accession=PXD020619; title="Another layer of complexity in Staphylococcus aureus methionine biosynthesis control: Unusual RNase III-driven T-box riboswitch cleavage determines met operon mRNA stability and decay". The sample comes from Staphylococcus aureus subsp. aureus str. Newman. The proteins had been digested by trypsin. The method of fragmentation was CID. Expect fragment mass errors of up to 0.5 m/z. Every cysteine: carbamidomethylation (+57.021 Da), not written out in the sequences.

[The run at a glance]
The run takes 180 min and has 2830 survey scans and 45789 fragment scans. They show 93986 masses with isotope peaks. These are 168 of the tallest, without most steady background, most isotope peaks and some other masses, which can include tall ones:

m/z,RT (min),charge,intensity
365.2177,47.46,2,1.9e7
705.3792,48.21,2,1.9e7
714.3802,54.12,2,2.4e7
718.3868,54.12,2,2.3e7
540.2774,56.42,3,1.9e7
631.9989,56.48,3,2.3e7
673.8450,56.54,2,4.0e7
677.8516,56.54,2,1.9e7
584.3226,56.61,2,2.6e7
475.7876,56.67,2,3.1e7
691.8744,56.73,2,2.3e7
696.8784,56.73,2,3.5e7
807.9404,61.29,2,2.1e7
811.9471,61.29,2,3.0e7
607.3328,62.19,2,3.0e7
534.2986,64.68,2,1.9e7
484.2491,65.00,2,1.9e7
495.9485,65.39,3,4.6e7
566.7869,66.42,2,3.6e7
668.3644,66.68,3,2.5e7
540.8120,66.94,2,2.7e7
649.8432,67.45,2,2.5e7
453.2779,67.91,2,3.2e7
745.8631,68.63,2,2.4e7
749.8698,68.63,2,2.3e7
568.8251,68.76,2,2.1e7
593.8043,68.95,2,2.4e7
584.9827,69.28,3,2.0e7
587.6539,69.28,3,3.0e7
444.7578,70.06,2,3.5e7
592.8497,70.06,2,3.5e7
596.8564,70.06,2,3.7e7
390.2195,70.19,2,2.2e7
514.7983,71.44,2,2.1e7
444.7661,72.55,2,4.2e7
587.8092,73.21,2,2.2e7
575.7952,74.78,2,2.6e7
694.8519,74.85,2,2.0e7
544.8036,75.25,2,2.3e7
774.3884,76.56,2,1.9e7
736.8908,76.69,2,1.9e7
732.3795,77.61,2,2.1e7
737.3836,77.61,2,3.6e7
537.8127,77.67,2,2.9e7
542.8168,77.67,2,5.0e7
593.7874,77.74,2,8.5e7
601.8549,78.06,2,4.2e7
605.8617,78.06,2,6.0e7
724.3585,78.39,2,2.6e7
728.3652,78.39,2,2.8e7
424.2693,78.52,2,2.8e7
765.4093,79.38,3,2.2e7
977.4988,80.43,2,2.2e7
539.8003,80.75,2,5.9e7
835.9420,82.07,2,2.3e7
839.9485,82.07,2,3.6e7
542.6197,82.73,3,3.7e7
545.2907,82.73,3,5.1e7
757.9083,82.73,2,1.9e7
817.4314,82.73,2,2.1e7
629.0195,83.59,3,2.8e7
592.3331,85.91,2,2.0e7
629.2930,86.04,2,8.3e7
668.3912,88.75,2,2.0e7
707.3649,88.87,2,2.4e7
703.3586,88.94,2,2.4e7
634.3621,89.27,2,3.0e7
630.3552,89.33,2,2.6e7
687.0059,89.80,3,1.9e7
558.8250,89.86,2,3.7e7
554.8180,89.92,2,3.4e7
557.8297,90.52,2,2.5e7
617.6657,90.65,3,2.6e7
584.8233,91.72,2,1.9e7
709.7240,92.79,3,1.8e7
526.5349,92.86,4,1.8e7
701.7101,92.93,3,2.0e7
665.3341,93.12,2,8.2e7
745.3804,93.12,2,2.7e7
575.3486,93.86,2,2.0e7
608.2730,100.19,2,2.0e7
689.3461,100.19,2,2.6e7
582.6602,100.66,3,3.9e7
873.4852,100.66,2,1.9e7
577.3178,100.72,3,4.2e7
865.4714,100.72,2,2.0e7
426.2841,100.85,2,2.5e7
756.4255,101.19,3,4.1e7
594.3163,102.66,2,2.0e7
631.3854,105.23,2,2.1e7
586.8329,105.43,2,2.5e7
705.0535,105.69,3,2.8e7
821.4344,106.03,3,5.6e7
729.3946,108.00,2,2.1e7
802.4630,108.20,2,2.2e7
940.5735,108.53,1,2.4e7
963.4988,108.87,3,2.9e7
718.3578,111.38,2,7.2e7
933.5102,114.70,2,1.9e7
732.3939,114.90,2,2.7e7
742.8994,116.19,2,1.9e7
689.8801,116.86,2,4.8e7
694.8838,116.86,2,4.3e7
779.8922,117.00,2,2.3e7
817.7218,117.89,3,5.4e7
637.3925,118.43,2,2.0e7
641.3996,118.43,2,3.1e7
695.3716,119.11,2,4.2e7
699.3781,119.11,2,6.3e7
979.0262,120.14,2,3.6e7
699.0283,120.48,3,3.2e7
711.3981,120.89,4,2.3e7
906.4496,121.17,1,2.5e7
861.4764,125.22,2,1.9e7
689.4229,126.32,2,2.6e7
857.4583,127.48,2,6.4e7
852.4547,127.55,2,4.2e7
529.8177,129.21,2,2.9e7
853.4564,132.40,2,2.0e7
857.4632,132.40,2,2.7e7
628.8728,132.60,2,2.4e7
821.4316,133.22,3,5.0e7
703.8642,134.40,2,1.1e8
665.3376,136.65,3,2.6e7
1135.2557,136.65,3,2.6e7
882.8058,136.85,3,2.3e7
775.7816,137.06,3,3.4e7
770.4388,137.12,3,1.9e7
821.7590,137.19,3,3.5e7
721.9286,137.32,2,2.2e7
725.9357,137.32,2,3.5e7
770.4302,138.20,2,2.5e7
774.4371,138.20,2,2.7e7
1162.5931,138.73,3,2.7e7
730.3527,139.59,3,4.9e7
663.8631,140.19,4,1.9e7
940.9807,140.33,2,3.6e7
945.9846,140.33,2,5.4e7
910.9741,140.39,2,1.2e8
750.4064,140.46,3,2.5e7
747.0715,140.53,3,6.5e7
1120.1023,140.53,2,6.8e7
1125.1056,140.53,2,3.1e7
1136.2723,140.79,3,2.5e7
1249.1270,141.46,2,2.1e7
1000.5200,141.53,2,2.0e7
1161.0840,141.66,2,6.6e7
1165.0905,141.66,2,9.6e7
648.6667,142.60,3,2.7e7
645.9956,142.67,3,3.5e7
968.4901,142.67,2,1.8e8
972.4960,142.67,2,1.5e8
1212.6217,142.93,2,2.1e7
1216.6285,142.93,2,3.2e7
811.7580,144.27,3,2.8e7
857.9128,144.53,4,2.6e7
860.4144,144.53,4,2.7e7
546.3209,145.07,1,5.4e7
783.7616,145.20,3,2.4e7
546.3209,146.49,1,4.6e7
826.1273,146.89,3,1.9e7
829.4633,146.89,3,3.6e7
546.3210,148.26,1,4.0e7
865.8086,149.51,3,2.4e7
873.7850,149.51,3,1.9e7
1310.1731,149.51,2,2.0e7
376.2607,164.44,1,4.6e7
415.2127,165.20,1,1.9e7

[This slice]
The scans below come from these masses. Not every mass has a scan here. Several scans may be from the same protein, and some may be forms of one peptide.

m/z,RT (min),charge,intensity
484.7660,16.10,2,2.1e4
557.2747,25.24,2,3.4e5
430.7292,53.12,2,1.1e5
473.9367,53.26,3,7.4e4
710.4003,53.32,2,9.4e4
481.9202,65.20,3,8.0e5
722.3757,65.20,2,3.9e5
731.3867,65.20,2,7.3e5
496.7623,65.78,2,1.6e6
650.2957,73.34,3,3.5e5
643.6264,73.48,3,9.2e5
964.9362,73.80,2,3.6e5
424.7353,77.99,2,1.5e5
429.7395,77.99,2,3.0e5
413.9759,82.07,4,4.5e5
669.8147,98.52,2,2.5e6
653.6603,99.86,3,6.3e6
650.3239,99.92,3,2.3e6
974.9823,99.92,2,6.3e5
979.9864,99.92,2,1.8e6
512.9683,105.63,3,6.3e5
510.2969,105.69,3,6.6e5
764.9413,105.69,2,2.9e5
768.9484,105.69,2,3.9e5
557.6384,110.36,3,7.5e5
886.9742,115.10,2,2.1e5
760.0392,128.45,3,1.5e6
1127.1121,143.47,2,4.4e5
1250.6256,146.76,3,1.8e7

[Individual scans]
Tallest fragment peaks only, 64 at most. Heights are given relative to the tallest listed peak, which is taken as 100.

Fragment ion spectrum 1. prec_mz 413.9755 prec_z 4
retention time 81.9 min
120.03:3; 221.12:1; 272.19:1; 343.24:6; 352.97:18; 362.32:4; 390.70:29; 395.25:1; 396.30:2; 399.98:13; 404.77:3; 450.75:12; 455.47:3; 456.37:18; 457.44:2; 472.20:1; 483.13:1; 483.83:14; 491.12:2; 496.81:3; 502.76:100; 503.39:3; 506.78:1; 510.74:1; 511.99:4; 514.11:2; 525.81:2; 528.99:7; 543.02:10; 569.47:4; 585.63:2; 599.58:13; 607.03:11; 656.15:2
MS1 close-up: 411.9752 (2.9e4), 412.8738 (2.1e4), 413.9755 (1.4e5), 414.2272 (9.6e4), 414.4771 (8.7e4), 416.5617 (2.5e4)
Proposed sequence: NNIDKTFGLIFSQR (prob. 75%)
From: Adenylosuccinate lyase (purB, Q99SX9), if the peptide is right
Peak assignments: y3 (390.70), y10^3 (399.98), b9^2 (502.76)

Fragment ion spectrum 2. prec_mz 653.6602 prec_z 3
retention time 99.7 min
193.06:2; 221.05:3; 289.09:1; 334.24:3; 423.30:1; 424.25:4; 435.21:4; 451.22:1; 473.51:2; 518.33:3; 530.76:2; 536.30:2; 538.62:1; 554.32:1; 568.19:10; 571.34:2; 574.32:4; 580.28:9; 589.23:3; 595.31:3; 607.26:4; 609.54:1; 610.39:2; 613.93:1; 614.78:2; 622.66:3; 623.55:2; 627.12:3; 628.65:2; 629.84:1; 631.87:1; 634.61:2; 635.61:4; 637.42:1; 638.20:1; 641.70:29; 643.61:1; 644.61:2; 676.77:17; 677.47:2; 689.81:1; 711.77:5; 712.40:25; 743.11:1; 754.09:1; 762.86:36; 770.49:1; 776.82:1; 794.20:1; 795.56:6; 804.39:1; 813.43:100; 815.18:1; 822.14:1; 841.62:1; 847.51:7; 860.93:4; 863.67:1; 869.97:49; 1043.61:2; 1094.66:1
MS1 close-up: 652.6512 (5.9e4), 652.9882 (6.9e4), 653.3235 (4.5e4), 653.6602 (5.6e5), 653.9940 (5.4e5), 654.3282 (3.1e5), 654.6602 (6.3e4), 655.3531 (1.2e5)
Proposed sequence: GYITTAYENVPLWHER(+10.01) (prob. 99%)
From: Adenylosuccinate lyase (purB, Q99SX9)
Peak assignments: a2 (193.06), b2 (221.05), b3 (334.24), y6^2 (424.25), b4 (435.21), b5-H2O (518.33), y8^2 (530.76), y14^3 (580.28), b6-H2O (589.23), y9^2 (595.31), b6 (607.26), y10^2 (676.77), y11^2 (712.40), y12^2 (762.86), y13^2 (813.43), y6 (847.51), y14-H2O^2 (860.93), y14^2 (869.97), y8-NH3 (1043.61)

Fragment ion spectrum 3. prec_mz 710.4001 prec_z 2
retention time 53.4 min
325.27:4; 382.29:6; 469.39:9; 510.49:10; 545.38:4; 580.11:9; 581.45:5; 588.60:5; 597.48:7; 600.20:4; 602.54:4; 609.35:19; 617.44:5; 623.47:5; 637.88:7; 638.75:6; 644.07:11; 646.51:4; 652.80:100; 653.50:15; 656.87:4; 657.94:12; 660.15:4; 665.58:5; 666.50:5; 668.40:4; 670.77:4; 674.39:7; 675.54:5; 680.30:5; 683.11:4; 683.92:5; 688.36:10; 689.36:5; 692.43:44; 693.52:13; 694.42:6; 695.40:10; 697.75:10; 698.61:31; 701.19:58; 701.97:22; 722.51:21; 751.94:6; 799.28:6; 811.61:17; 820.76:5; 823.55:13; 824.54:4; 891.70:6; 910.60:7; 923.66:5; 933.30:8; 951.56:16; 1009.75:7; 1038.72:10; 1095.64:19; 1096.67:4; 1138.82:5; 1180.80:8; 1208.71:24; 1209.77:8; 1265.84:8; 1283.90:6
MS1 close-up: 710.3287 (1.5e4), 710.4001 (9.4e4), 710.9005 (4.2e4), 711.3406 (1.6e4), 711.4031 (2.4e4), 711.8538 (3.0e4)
Proposed sequence: DR(+10.01)EVVITQSGIGK(+8.01) (prob. 99%)
From: 5'-methylthioadenosine/S-adenosylhomocysteine nucleosidase (mtnN, A6QHE1)
Peak assignments: y3 (325.27), y4 (382.29), y5 (469.39), b4 (510.49), a5 (581.45), y6 (597.48), b5 (609.35), y12-H2O^2 (644.07), y12^2 (652.80), y7 (698.61), precursor-H2O^2 (701.19), b6 (722.51), y8 (811.61), b7 (823.55), b7+i (824.54), y9 (910.60), a8 (923.66), b8 (951.56), y10 (1009.75), b9 (1038.72), b10 (1095.64), b10+i (1096.67), y11 (1138.82), a11 (1180.80), b11 (1208.71), b11+i (1209.77), b12 (1265.84)

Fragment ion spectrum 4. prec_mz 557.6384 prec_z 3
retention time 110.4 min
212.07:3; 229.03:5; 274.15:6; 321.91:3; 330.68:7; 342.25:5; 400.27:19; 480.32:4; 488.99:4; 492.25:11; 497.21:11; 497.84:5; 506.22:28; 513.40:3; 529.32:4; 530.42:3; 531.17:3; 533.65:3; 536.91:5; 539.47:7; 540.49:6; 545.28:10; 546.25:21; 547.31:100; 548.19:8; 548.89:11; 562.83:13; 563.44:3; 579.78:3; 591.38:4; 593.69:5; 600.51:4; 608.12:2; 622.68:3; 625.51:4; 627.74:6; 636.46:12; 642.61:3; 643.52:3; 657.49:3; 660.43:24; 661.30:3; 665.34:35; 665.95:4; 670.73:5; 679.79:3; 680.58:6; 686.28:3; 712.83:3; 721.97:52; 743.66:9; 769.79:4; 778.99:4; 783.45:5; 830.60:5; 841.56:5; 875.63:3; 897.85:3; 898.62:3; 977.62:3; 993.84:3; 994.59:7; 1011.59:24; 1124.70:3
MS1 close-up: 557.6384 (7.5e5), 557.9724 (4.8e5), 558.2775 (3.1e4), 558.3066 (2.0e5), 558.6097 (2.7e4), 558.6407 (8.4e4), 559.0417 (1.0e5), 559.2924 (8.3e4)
Proposed sequence: NNIDK(+8.01)TFGLIFSQR(+10.01) (prob. 99%)
From: Adenylosuccinate lyase (purB, Q99SX9)
Peak assignments: b2-NH3 (212.07), b3 (342.25), y3 (400.27), b9-H2O^2 (497.21), b9^2 (506.22), y4-H2O (529.32), y4 (547.31), y4+i (548.19), b10^2 (562.83), y10^2 (608.12), b11^2 (636.46), y5 (660.43), y5+i (661.30), y11^2 (665.34), y12^2 (721.97), b13^2 (743.66), y13^2 (778.99), y7 (830.60), b7 (841.56), y8 (977.62), b9 (1011.59), b10 (1124.70)

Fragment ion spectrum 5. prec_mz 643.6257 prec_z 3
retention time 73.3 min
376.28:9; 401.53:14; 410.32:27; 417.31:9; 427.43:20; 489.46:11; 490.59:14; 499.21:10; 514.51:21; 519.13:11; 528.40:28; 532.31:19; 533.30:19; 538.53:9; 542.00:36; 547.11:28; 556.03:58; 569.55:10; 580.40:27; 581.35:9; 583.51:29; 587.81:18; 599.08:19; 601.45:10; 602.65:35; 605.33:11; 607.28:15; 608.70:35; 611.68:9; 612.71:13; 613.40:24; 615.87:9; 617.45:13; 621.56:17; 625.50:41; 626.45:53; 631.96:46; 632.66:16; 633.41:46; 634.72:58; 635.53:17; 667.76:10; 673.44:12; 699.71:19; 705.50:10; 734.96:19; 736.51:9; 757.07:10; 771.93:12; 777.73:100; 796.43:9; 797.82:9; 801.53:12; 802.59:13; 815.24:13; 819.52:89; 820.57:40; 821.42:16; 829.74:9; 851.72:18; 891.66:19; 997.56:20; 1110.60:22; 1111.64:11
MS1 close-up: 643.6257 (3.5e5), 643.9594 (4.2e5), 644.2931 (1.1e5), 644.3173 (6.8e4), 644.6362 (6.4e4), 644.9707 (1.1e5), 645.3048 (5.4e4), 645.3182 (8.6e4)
Proposed sequence: YSREEMSNIWTDQNR (prob. 99%)
From: Adenylosuccinate lyase (purB, Q99SX9)
Peak assignments: y6^2 (410.32), y3 (417.31), b8^2 (499.21), y4 (532.31), b9^2 (556.03), y5 (633.41), b12^2 (757.07), b6 (796.43), y6 (819.52), y6+i (820.57), b8 (997.56), b9 (1110.60), b9+i (1111.64)

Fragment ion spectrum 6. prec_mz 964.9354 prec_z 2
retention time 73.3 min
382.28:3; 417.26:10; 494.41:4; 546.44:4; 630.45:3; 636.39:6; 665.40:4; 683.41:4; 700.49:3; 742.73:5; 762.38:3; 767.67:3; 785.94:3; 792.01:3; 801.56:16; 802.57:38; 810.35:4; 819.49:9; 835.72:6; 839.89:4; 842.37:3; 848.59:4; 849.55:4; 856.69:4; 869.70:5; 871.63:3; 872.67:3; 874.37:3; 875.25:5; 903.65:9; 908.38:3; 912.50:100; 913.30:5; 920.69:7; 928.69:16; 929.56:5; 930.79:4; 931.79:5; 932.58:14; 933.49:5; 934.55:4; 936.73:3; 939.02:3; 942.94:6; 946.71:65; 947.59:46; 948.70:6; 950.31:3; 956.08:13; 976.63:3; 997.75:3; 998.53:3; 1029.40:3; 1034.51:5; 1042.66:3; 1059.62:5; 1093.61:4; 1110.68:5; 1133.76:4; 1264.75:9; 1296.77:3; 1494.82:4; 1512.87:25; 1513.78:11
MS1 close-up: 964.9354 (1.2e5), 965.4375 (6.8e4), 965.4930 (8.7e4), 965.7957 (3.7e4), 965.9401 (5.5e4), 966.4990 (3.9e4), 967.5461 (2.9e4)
Same neutral mass as scan 5, in a different charge state and at about the same time. Shared peaks include scan 5's b9, y3 and y6.
Proposed sequence: YSREEMSNIWTDQNR (prob. 99%)
From: Adenylosuccinate lyase (purB, Q99SX9)
Peak assignments: y3 (417.26), b5 (665.40), y6-H2O (801.56), y6-NH3 (802.57), y6 (819.49), y7 (932.58), y7+i (933.49), precursor-H2O^2 (956.08), b9-NH3 (1093.61), b9 (1110.68), y9 (1133.76), y10 (1264.75), b10 (1296.77), b12-H2O (1494.82), b12 (1512.87), b12+i (1513.78)

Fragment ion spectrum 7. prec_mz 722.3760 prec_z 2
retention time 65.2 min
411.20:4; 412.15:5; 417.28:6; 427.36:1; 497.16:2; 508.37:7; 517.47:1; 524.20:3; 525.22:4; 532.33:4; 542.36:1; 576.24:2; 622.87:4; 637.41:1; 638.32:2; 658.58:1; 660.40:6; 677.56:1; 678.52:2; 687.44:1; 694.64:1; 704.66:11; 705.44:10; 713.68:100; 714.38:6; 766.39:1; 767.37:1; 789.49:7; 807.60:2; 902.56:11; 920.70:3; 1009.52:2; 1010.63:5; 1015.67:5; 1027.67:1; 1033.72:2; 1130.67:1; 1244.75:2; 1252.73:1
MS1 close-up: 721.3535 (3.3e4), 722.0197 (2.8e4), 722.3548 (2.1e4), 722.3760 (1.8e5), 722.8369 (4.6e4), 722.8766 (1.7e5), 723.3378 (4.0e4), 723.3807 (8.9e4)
Proposed sequence: QANDIIEKDLER (prob. 99%)
From: Adenylosuccinate lyase (purB, Q99SX9)
Peak assignments: b4-H2O (411.20), b4-NH3 (412.15), y3 (417.28), y8^2 (508.37), b5-H2O (524.20), b5-NH3 (525.22), y4 (532.33), b5 (542.36), y10^2 (622.87), b6-H2O (637.41), b6-NH3 (638.32), y5 (660.40), precursor-H2O^2 (713.68), b7-H2O (766.39), y6 (789.49), y7 (902.56), b9-H2O (1009.52), b9-NH3 (1010.63), y8 (1015.67)

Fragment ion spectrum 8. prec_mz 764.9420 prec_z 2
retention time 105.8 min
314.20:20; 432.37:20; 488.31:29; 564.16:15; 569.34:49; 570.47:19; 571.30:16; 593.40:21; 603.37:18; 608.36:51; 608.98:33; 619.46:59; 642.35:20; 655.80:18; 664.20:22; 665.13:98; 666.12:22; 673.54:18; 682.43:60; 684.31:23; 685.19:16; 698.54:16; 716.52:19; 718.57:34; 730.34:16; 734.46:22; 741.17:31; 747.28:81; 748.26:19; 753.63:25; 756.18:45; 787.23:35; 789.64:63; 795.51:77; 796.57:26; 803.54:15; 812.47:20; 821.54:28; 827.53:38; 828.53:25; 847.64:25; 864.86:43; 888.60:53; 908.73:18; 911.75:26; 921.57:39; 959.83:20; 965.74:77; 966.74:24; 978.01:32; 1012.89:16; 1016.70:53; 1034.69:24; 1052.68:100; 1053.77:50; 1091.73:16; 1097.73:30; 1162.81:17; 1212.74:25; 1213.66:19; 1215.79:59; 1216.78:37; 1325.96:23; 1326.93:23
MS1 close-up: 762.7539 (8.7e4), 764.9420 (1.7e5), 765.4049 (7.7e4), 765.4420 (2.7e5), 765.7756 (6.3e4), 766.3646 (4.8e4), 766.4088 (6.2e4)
Proposed sequence: SLLYSGIILHDIGK (prob. 99%)
From: Cmp binding factor 1 (NWMN_1734, A0A0H3KHB0)
Peak assignments: b3 (314.20), y4 (432.37), y5 (569.34), y5+i (570.47), a6 (593.40), b6-H2O (603.37), y11^2 (608.36), y12^2 (665.13), y6 (682.43), b7-H2O (716.52), b7 (734.46), precursor-H2O^2 (756.18), y7 (795.51), y7+i (796.57), b8 (847.64), y8 (908.73), y9 (965.74), y9+i (966.74), y10-H2O (1034.69), y10 (1052.68), y10+i (1053.77), b10 (1097.73), b11 (1212.74), b11+i (1213.66), y11 (1215.79), y11+i (1216.78), b12 (1325.96), b12+i (1326.93)

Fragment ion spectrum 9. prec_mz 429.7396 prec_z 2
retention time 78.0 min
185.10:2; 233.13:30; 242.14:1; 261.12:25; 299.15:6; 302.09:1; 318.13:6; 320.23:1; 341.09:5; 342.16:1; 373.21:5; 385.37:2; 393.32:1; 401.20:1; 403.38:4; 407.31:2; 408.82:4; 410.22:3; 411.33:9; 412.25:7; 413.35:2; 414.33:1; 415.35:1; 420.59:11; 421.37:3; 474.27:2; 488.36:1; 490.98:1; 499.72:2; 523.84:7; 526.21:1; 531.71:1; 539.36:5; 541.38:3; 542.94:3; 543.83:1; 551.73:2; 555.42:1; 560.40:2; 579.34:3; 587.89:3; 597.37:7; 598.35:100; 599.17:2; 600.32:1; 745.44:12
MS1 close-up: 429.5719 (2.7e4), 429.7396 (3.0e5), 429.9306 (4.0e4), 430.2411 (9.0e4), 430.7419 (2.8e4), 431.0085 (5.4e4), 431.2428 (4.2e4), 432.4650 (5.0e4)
Proposed sequence: IFGLENR(+10.01) (prob. 99%)
From: Cmp binding factor 1 (NWMN_1734, A0A0H3KHB0)
Peak assignments: y1 (185.10), a2 (233.13), b2 (261.12), y2 (299.15), b3 (318.13), y6^2 (373.21), y3-H2O (410.22), precursor-H2O^2 (420.59), y4 (541.38), y5 (598.35), y5+i (599.17), y6 (745.44)

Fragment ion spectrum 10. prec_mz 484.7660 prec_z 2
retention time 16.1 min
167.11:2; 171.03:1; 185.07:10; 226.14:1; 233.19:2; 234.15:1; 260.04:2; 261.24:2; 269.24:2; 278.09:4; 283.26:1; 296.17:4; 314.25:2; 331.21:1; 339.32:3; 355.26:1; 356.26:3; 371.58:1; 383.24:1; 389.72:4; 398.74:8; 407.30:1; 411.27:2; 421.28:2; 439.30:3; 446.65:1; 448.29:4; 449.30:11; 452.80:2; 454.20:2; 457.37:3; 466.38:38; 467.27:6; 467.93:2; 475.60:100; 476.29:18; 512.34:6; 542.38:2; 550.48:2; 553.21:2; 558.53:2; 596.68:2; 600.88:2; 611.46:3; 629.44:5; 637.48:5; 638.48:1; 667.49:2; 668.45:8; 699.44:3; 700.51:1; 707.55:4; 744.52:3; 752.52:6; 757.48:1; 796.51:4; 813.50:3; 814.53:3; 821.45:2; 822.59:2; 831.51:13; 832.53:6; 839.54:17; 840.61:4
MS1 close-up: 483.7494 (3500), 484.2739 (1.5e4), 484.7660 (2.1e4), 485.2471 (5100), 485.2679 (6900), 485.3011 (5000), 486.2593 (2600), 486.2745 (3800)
Proposed sequence: ATQGVTAQGK(+8.01) (prob. 99%)
From: Cmp binding factor 1 (NWMN_1734, A0A0H3KHB0)
Peak assignments: b5-H2O (439.30), y9^2 (449.30), b5 (457.37), precursor-H2O^2 (475.60), y5 (512.34), b7 (629.44), y7 (668.45), b9 (814.53)

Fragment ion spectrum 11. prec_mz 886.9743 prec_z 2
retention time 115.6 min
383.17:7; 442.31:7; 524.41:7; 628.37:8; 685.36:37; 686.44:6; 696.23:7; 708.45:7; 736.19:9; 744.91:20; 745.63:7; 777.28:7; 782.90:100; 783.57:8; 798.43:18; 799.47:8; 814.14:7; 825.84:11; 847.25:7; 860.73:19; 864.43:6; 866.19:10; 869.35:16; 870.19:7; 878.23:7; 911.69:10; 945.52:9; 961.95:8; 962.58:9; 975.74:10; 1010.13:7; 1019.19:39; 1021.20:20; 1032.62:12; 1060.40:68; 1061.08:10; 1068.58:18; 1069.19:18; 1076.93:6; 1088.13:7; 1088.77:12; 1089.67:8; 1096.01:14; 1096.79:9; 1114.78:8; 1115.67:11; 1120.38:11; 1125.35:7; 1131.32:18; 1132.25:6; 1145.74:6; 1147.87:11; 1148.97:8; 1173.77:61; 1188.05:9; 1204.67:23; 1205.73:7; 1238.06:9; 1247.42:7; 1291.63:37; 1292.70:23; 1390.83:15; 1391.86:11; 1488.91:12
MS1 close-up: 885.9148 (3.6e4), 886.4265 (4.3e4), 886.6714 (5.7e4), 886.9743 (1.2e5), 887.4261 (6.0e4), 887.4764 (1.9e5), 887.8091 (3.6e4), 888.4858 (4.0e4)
Proposed sequence: VGLIVSGDSFIGSVEQR(+10.01) (prob. 99%)
From: 5'-methylthioadenosine/S-adenosylhomocysteine nucleosidase (mtnN, A6QHE1)
Peak assignments: b4 (383.17), y3 (442.31), y4-NH3 (524.41), y5 (628.37), y6 (685.36), y6+i (686.44), y13^2 (696.23), y7 (798.43), y7+i (799.47), precursor-H2O^2 (878.23), y8 (945.52), b10 (975.74), y9 (1032.62), b11 (1088.77), b11+i (1089.67), b12 (1145.74), y10 (1147.87), y10+i (1148.97), y11 (1204.67), y11+i (1205.73), y12 (1291.63), y12+i (1292.70), y13 (1390.83), y13+i (1391.86)

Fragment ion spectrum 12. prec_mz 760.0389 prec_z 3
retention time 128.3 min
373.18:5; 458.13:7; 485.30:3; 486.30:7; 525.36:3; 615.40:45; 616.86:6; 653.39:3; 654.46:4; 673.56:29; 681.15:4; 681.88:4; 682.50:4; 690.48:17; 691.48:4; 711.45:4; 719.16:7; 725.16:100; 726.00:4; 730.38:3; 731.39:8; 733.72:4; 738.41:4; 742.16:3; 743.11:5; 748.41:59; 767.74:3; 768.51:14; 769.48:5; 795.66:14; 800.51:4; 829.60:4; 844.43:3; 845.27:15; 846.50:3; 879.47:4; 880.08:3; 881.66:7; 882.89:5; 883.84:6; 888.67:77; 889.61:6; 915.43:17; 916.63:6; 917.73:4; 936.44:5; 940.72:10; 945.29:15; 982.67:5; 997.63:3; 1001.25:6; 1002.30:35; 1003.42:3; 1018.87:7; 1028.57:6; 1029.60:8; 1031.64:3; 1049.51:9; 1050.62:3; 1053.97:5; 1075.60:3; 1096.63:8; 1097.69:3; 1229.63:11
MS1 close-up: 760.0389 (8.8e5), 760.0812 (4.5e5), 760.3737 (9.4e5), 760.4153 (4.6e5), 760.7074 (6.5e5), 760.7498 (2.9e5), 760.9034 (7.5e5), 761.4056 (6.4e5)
Proposed sequence: none found

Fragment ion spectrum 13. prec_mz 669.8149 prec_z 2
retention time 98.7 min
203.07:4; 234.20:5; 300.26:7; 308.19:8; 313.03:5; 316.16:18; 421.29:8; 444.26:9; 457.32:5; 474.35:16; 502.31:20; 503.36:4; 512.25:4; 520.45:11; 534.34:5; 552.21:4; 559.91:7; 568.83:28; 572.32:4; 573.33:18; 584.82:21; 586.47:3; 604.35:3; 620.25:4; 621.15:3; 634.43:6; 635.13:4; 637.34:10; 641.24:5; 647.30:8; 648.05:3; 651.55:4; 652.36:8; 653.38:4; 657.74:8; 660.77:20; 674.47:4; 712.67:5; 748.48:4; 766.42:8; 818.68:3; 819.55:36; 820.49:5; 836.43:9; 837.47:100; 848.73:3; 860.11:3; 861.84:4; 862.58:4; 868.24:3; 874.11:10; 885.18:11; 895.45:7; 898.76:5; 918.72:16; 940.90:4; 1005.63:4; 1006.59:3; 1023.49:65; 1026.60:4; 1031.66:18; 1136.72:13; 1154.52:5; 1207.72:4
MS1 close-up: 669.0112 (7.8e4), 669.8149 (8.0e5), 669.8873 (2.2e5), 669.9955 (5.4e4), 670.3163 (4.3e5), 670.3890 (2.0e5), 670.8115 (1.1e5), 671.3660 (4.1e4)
Proposed sequence: MALWYTEMQR(+10.01) (prob. 99%)
From: Adenylosuccinate lyase (purB, Q99SX9)
Peak assignments: b2 (203.07), b3 (316.16), y3 (444.26), a4 (474.35), b4 (502.31), b4+i (503.36), y7^2 (512.25), y8^2 (568.83), y4 (573.33), y9^2 (604.35), a5 (637.34), b5-H2O (647.30), precursor-H2O^2 (660.77), y5 (674.47), b6-H2O (748.48), b6 (766.42), y6 (837.47), b7 (895.45), y7 (1023.49), b8 (1026.60), y8 (1136.72), b9 (1154.52), y9 (1207.72)

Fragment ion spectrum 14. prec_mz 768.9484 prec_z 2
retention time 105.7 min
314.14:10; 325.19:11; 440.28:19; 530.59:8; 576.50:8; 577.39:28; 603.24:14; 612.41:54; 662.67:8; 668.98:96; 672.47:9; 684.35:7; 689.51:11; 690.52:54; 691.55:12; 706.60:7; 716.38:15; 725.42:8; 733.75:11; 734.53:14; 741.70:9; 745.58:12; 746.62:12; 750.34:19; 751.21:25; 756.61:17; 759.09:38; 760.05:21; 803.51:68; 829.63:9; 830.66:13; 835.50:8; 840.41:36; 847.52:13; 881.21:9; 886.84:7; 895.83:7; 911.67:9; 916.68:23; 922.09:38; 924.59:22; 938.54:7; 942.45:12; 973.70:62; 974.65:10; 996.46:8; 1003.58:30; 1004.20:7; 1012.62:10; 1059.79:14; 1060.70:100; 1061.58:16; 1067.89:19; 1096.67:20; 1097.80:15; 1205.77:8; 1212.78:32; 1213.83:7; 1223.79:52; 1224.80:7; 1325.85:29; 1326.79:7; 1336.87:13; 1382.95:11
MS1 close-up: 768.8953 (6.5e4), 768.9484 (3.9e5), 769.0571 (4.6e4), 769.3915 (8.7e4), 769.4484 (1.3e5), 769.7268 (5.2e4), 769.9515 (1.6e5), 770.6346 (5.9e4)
Relative to scan 8, this peptide measures about 8.01 Da heavier. Shared peaks include scan 8's b7, b8, b11 and b12. Shifted by that mass: that scan's y4 to 440.28, y5 to 577.39, y6 to 690.52, y7 to 803.51, y8 to 916.68.
Proposed sequence: SLLYSGIILHDIGK(+8.01) (prob. 99%)
From: Cmp binding factor 1 (NWMN_1734, A0A0H3KHB0)
Peak assignments: y3 (325.19), y4 (440.28), y5 (577.39), y11^2 (612.41), y12^2 (668.98), y6-H2O (672.47), y6 (690.52), y6+i (691.55), a7 (706.60), y13^2 (725.42), b7 (734.53), y7 (803.51), b8-H2O (829.63), b8 (847.52), y8 (916.68), y9 (973.70), y9+i (974.65), y10 (1060.70), y10+i (1061.58), y11-H2O (1205.77), b11 (1212.78), b11+i (1213.83), y11 (1223.79), y11+i (1224.80), b12 (1325.85), b12+i (1326.79), y12 (1336.87), b13 (1382.95)

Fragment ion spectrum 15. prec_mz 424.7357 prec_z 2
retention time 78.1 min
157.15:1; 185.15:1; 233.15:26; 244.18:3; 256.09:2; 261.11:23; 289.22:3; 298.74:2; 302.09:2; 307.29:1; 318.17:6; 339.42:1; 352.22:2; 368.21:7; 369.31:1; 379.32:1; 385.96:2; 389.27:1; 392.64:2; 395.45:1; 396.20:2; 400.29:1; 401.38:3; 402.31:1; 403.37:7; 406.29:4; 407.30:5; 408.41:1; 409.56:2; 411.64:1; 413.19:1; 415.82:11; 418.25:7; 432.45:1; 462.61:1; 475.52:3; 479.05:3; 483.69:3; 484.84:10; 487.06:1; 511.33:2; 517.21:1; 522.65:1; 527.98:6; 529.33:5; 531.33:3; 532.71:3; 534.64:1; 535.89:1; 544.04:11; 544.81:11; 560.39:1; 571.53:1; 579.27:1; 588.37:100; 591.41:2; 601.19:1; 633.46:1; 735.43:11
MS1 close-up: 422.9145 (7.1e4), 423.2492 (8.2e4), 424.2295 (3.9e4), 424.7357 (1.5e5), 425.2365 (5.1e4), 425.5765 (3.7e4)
Relative to scan 9, this peptide measures about 10.01 Da lighter. Recurring here: that scan's b2 and b3. Shifted by that mass, divided by the ion's charge: scan 9's y2 to 289.22, y4 to 531.33, y5 to 588.37, y6 to 735.43, y6^2 to 368.21.
Proposed sequence: IFGLENR (prob. 95%)
From: Cmp binding factor 1 (NWMN_1734, A0A0H3KHB0)
Peak assignments: a2 (233.15), b2-NH3 (244.18), b2 (261.11), y2 (289.22), b3 (318.17), y6^2 (368.21), a4 (403.37), precursor-H2O^2 (415.82), y3 (418.25), y4 (531.33), y5 (588.37), y6 (735.43)

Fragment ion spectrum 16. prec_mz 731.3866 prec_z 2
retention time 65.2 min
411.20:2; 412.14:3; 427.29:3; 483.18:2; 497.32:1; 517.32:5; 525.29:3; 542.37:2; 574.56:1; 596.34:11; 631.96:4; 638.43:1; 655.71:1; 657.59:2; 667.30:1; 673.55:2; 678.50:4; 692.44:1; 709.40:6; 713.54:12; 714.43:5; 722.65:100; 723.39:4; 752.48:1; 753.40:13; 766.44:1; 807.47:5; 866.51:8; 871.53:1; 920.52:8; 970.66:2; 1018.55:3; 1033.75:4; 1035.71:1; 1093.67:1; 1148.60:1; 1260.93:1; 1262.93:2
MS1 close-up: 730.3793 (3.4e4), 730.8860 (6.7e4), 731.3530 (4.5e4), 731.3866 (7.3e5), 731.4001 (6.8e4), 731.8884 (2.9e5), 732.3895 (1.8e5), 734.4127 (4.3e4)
Compared with scan 7, the neutral mass is about 18.02 Da heavier. Shifted by that mass, divided by the ion's charge: that scan's y5 to 678.50, y6 to 807.47, y8 to 1033.75, y8^2 to 517.32, y10^2 to 631.96.
Proposed sequence: QANDIIEK(+8.01)DLER(+10.01) (prob. 99%)
From: Adenylosuccinate lyase (purB, Q99SX9)
Peak assignments: b4-H2O (411.20), b4-NH3 (412.14), y3 (427.29), y8^2 (517.32), y10^2 (631.96), y5 (678.50), precursor-H2O^2 (722.65), b7-H2O (766.44), y6 (807.47), y7 or b8 (920.52), b9-NH3 (1018.55), y8 (1033.75)

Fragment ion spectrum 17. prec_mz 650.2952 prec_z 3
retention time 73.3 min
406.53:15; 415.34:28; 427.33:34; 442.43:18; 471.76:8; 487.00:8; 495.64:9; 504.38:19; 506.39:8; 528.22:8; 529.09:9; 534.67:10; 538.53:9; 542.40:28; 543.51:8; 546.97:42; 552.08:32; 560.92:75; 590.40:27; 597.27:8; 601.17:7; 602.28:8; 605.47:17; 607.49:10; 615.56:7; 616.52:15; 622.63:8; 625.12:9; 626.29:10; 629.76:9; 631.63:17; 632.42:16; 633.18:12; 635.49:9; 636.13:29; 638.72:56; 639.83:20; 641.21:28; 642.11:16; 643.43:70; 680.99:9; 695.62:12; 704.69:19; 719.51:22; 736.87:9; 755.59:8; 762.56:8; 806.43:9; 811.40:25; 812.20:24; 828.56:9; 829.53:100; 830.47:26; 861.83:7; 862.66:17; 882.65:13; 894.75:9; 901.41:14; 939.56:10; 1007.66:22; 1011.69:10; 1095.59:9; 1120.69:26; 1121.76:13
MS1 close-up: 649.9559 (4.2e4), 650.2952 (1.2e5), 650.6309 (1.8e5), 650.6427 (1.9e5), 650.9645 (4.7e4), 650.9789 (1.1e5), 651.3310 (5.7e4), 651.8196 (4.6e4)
Proposed sequence: YSR(+10.01)EEMSNIWTDQNR(+10.01) (prob. 99%)
From: Adenylosuccinate lyase (purB, Q99SX9)
Peak assignments: y6^2 (415.34), y3 (427.33), y7^2 (471.76), b8^2 (504.38), y8^2 (529.09), y4 (542.40), y4+i (543.51), b9-H2O^2 (552.08), b9^2 (560.92), y5 (643.43), b11-H2O^2 (695.62), b11^2 (704.69), b6 (806.43), y6 (829.53), y6+i (830.47), b9 (1120.69), b9+i (1121.76)

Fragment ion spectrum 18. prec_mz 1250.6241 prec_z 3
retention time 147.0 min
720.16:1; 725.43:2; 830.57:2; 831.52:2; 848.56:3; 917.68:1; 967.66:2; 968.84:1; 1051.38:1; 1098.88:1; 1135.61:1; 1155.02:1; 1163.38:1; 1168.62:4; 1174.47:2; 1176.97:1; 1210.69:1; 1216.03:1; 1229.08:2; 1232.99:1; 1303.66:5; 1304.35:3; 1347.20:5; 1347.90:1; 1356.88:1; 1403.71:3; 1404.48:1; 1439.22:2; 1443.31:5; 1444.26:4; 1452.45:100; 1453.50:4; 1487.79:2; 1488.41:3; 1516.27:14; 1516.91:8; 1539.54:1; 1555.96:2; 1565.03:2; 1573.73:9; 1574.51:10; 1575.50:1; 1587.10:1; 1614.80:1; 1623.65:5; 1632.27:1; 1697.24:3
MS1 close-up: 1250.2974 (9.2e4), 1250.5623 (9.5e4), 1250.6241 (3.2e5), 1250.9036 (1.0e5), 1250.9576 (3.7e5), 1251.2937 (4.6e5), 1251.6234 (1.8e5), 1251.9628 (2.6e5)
Proposed sequence: TEQFVDGAPLSPAEIQEEISHYLLDIENANLQR(+10.01) (prob. 85%)
From: Cmp binding factor 1 (NWMN_1734, A0A0H3KHB0)
Peak assignments: y6 (725.43), b8-H2O (830.57), b8-NH3 (831.52), b8 (848.56), y22^2 (1303.66), y24^2 (1403.71), y27^2 (1516.27), b15 (1555.96), y28^2 (1573.73)

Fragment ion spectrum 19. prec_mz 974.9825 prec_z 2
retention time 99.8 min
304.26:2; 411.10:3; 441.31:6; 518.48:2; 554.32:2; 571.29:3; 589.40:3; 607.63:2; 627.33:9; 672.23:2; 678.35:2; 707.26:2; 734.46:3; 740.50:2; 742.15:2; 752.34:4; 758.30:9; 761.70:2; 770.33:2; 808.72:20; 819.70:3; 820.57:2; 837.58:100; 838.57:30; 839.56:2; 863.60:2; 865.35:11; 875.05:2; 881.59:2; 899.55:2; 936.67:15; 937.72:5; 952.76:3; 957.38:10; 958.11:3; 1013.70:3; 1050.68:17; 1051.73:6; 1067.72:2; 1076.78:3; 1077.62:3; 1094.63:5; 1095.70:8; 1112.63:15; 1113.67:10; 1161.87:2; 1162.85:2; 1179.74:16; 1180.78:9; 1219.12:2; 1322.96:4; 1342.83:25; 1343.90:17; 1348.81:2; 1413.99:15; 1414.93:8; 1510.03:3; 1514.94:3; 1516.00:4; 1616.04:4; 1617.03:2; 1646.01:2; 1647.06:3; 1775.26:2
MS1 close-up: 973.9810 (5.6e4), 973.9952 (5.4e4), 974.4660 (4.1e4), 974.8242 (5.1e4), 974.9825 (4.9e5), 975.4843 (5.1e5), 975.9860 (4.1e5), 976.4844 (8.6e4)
Against scan 2, this peptide measures about 10.01 Da lighter. Shifted by that mass, divided by the ion's charge: scan 2's y6 to 837.58, y12^2 to 758.30, y13^2 to 808.72, y14^2 to 865.35.
Proposed sequence: GYITTAYENVPLWHER (prob. 99%)
From: Adenylosuccinate lyase (purB, Q99SX9)
Peak assignments: y2 (304.26), y3 (441.31), b5-H2O (518.48), b6-H2O (589.40), y4 (627.33), y5 (740.50), y12^2 (758.30), y13^2 (808.72), y6-H2O (819.70), y6 (837.58), y6+i (838.57), y14^2 (865.35), b8-H2O (881.59), b8 (899.55), y7 (936.67), y7+i (937.72), b9 (1013.70), y8 (1050.68), y8+i (1051.73), b10-H2O (1094.63), b10-NH3 (1095.70), b10 (1112.63), b10+i (1113.67), y9-NH3 (1162.85), y9 (1179.74), y9+i (1180.78), b12 (1322.96), y10 (1342.83), y10+i (1343.90), y11 (1413.99), y11+i (1414.93), y12 (1514.94), y13 (1616.04), y13+i (1617.03), b14 (1646.01)

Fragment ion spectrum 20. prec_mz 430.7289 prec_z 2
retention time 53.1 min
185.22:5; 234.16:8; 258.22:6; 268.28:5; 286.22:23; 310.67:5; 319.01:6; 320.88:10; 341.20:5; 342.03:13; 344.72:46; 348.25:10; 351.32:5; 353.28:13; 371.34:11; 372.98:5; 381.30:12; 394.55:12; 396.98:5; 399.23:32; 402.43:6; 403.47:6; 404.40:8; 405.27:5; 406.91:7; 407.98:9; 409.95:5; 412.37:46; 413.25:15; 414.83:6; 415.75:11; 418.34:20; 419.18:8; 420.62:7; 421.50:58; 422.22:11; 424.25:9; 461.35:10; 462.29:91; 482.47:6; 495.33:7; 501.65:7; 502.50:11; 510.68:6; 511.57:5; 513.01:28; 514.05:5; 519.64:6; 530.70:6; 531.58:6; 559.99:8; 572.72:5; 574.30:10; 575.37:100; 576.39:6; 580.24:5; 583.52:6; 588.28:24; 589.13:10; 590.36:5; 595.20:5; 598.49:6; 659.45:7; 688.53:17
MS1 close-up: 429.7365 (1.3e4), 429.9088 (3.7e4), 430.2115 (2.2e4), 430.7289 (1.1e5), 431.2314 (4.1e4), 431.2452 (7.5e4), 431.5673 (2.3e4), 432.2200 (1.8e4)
Proposed sequence: GDIINYR(+10.01) (prob. 99%)
From: Cmp binding factor 1 (NWMN_1734, A0A0H3KHB0)
Peak assignments: y1 (185.22), a3 (258.22), b3-H2O (268.28), b3 (286.22), y5^2 (344.72), y2 (348.25), b4-H2O (381.30), b4 (399.23), precursor-H2O^2 (421.50), y3 (462.29), b5-H2O (495.33), y4 (575.37), y4+i (576.39), y5 (688.53)

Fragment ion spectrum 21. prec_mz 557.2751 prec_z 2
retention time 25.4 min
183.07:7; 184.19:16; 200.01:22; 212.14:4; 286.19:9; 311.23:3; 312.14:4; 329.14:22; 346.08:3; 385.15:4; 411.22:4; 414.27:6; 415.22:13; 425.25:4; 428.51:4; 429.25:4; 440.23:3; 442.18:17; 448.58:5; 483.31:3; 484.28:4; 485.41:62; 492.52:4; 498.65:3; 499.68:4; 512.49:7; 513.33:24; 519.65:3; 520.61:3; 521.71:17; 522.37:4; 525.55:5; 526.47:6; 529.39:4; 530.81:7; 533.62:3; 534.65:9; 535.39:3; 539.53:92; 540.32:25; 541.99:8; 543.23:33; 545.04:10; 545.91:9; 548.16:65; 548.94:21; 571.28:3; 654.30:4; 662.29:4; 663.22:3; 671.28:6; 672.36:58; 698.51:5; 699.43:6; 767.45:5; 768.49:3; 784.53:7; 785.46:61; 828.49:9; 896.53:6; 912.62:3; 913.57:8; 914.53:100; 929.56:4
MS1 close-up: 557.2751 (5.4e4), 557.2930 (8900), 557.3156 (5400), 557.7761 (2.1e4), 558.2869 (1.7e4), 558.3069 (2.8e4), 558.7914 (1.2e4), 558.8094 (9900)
Proposed sequence: AQEIEQETR(+10.01) (prob. 99%)
From: Adenylosuccinate lyase (purB, Q99SX9)
Peak assignments: b2-NH3 (183.07), b2 (200.01), y2 (286.19), b3-H2O (311.23), b3-NH3 (312.14), b3 (329.14), y3 (415.22), b4-NH3 (425.25), b4 (442.18), y8^2 (521.71), y4 (543.23), precursor-H2O^2 (548.16), b5 (571.28), y5-H2O (654.30), y5 (672.36), b6 (699.43), y6-H2O (767.45), y6 (785.46), b7 (828.49), y7-H2O (896.53), y7 (914.53), b8 (929.56)

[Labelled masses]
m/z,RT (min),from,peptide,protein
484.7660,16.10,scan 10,ATQGVTAQGK(+8.01),Cmp binding factor 1 (A0A0H3KHB0)
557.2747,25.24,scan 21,AQEIEQETR(+10.01),purB
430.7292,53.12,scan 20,GDIINYR(+10.01),Cmp binding factor 1 (A0A0H3KHB0)
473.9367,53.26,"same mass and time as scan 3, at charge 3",DR(+10.01)EVVITQSGIGK(+8.01),mtnN
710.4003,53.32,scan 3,DR(+10.01)EVVITQSGIGK(+8.01),mtnN
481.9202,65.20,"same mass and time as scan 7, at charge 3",QANDIIEKDLER,purB
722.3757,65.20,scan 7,QANDIIEKDLER,purB
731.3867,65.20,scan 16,QANDIIEK(+8.01)DLER(+10.01),purB
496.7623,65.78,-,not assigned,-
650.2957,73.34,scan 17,YSR(+10.01)EEMSNIWTDQNR(+10.01),purB
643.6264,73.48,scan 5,YSREEMSNIWTDQNR,purB
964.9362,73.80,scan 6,YSREEMSNIWTDQNR,purB
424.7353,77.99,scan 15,IFGLENR,Cmp binding factor 1 (A0A0H3KHB0)
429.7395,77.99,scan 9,IFGLENR(+10.01),Cmp binding factor 1 (A0A0H3KHB0)
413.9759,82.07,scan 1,NNIDKTFGLIFSQR (uncertain),"purB, if the peptide is right"
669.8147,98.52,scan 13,MALWYTEMQR(+10.01),purB
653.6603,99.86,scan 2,GYITTAYENVPLWHER(+10.01),purB
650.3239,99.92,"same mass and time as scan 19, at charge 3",GYITTAYENVPLWHER,purB
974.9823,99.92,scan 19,GYITTAYENVPLWHER,purB
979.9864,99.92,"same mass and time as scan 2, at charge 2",GYITTAYENVPLWHER(+10.01),purB
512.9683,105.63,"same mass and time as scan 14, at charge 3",SLLYSGIILHDIGK(+8.01),Cmp binding factor 1 (A0A0H3KHB0)
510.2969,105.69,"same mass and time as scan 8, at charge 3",SLLYSGIILHDIGK,Cmp binding factor 1 (A0A0H3KHB0)
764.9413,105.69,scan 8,SLLYSGIILHDIGK,Cmp binding factor 1 (A0A0H3KHB0)
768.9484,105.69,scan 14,SLLYSGIILHDIGK(+8.01),Cmp binding factor 1 (A0A0H3KHB0)
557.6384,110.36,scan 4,NNIDK(+8.01)TFGLIFSQR(+10.01),purB
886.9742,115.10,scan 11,VGLIVSGDSFIGSVEQR(+10.01),mtnN
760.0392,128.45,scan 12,not assigned,-
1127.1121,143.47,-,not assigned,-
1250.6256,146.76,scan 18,TEQFVDGAPLSPAEIQEEISHYLLDIENANLQR(+10.01),Cmp binding factor 1 (A0A0H3KHB0)

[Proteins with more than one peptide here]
- Scans 2, 4, 5, 6, 7, 13, 16, 17, 19 and 21: 6 peptides of Adenylosuccinate lyase (purB, Q99SX9). These scans cover residues 5-19, 59-67, 108-119, 154-163, 286-301 and 343-356 of its 431 residues. Scan 1 may belong here too.
- Scans 3 and 11: 2 peptides of 5'-methylthioadenosine/S-adenosylhomocysteine nucleosidase (mtnN, A6QHE1). These scans cover residues 39-51 and 141-157 of its 228 residues.
- Scans 8, 9, 10, 14, 15, 18 and 20: 5 peptides of Cmp binding factor 1 (NWMN_1734, A0A0H3KHB0). These scans cover residues 22-31, 70-76, 97-129, 183-196 and 298-304 of its 313 residues.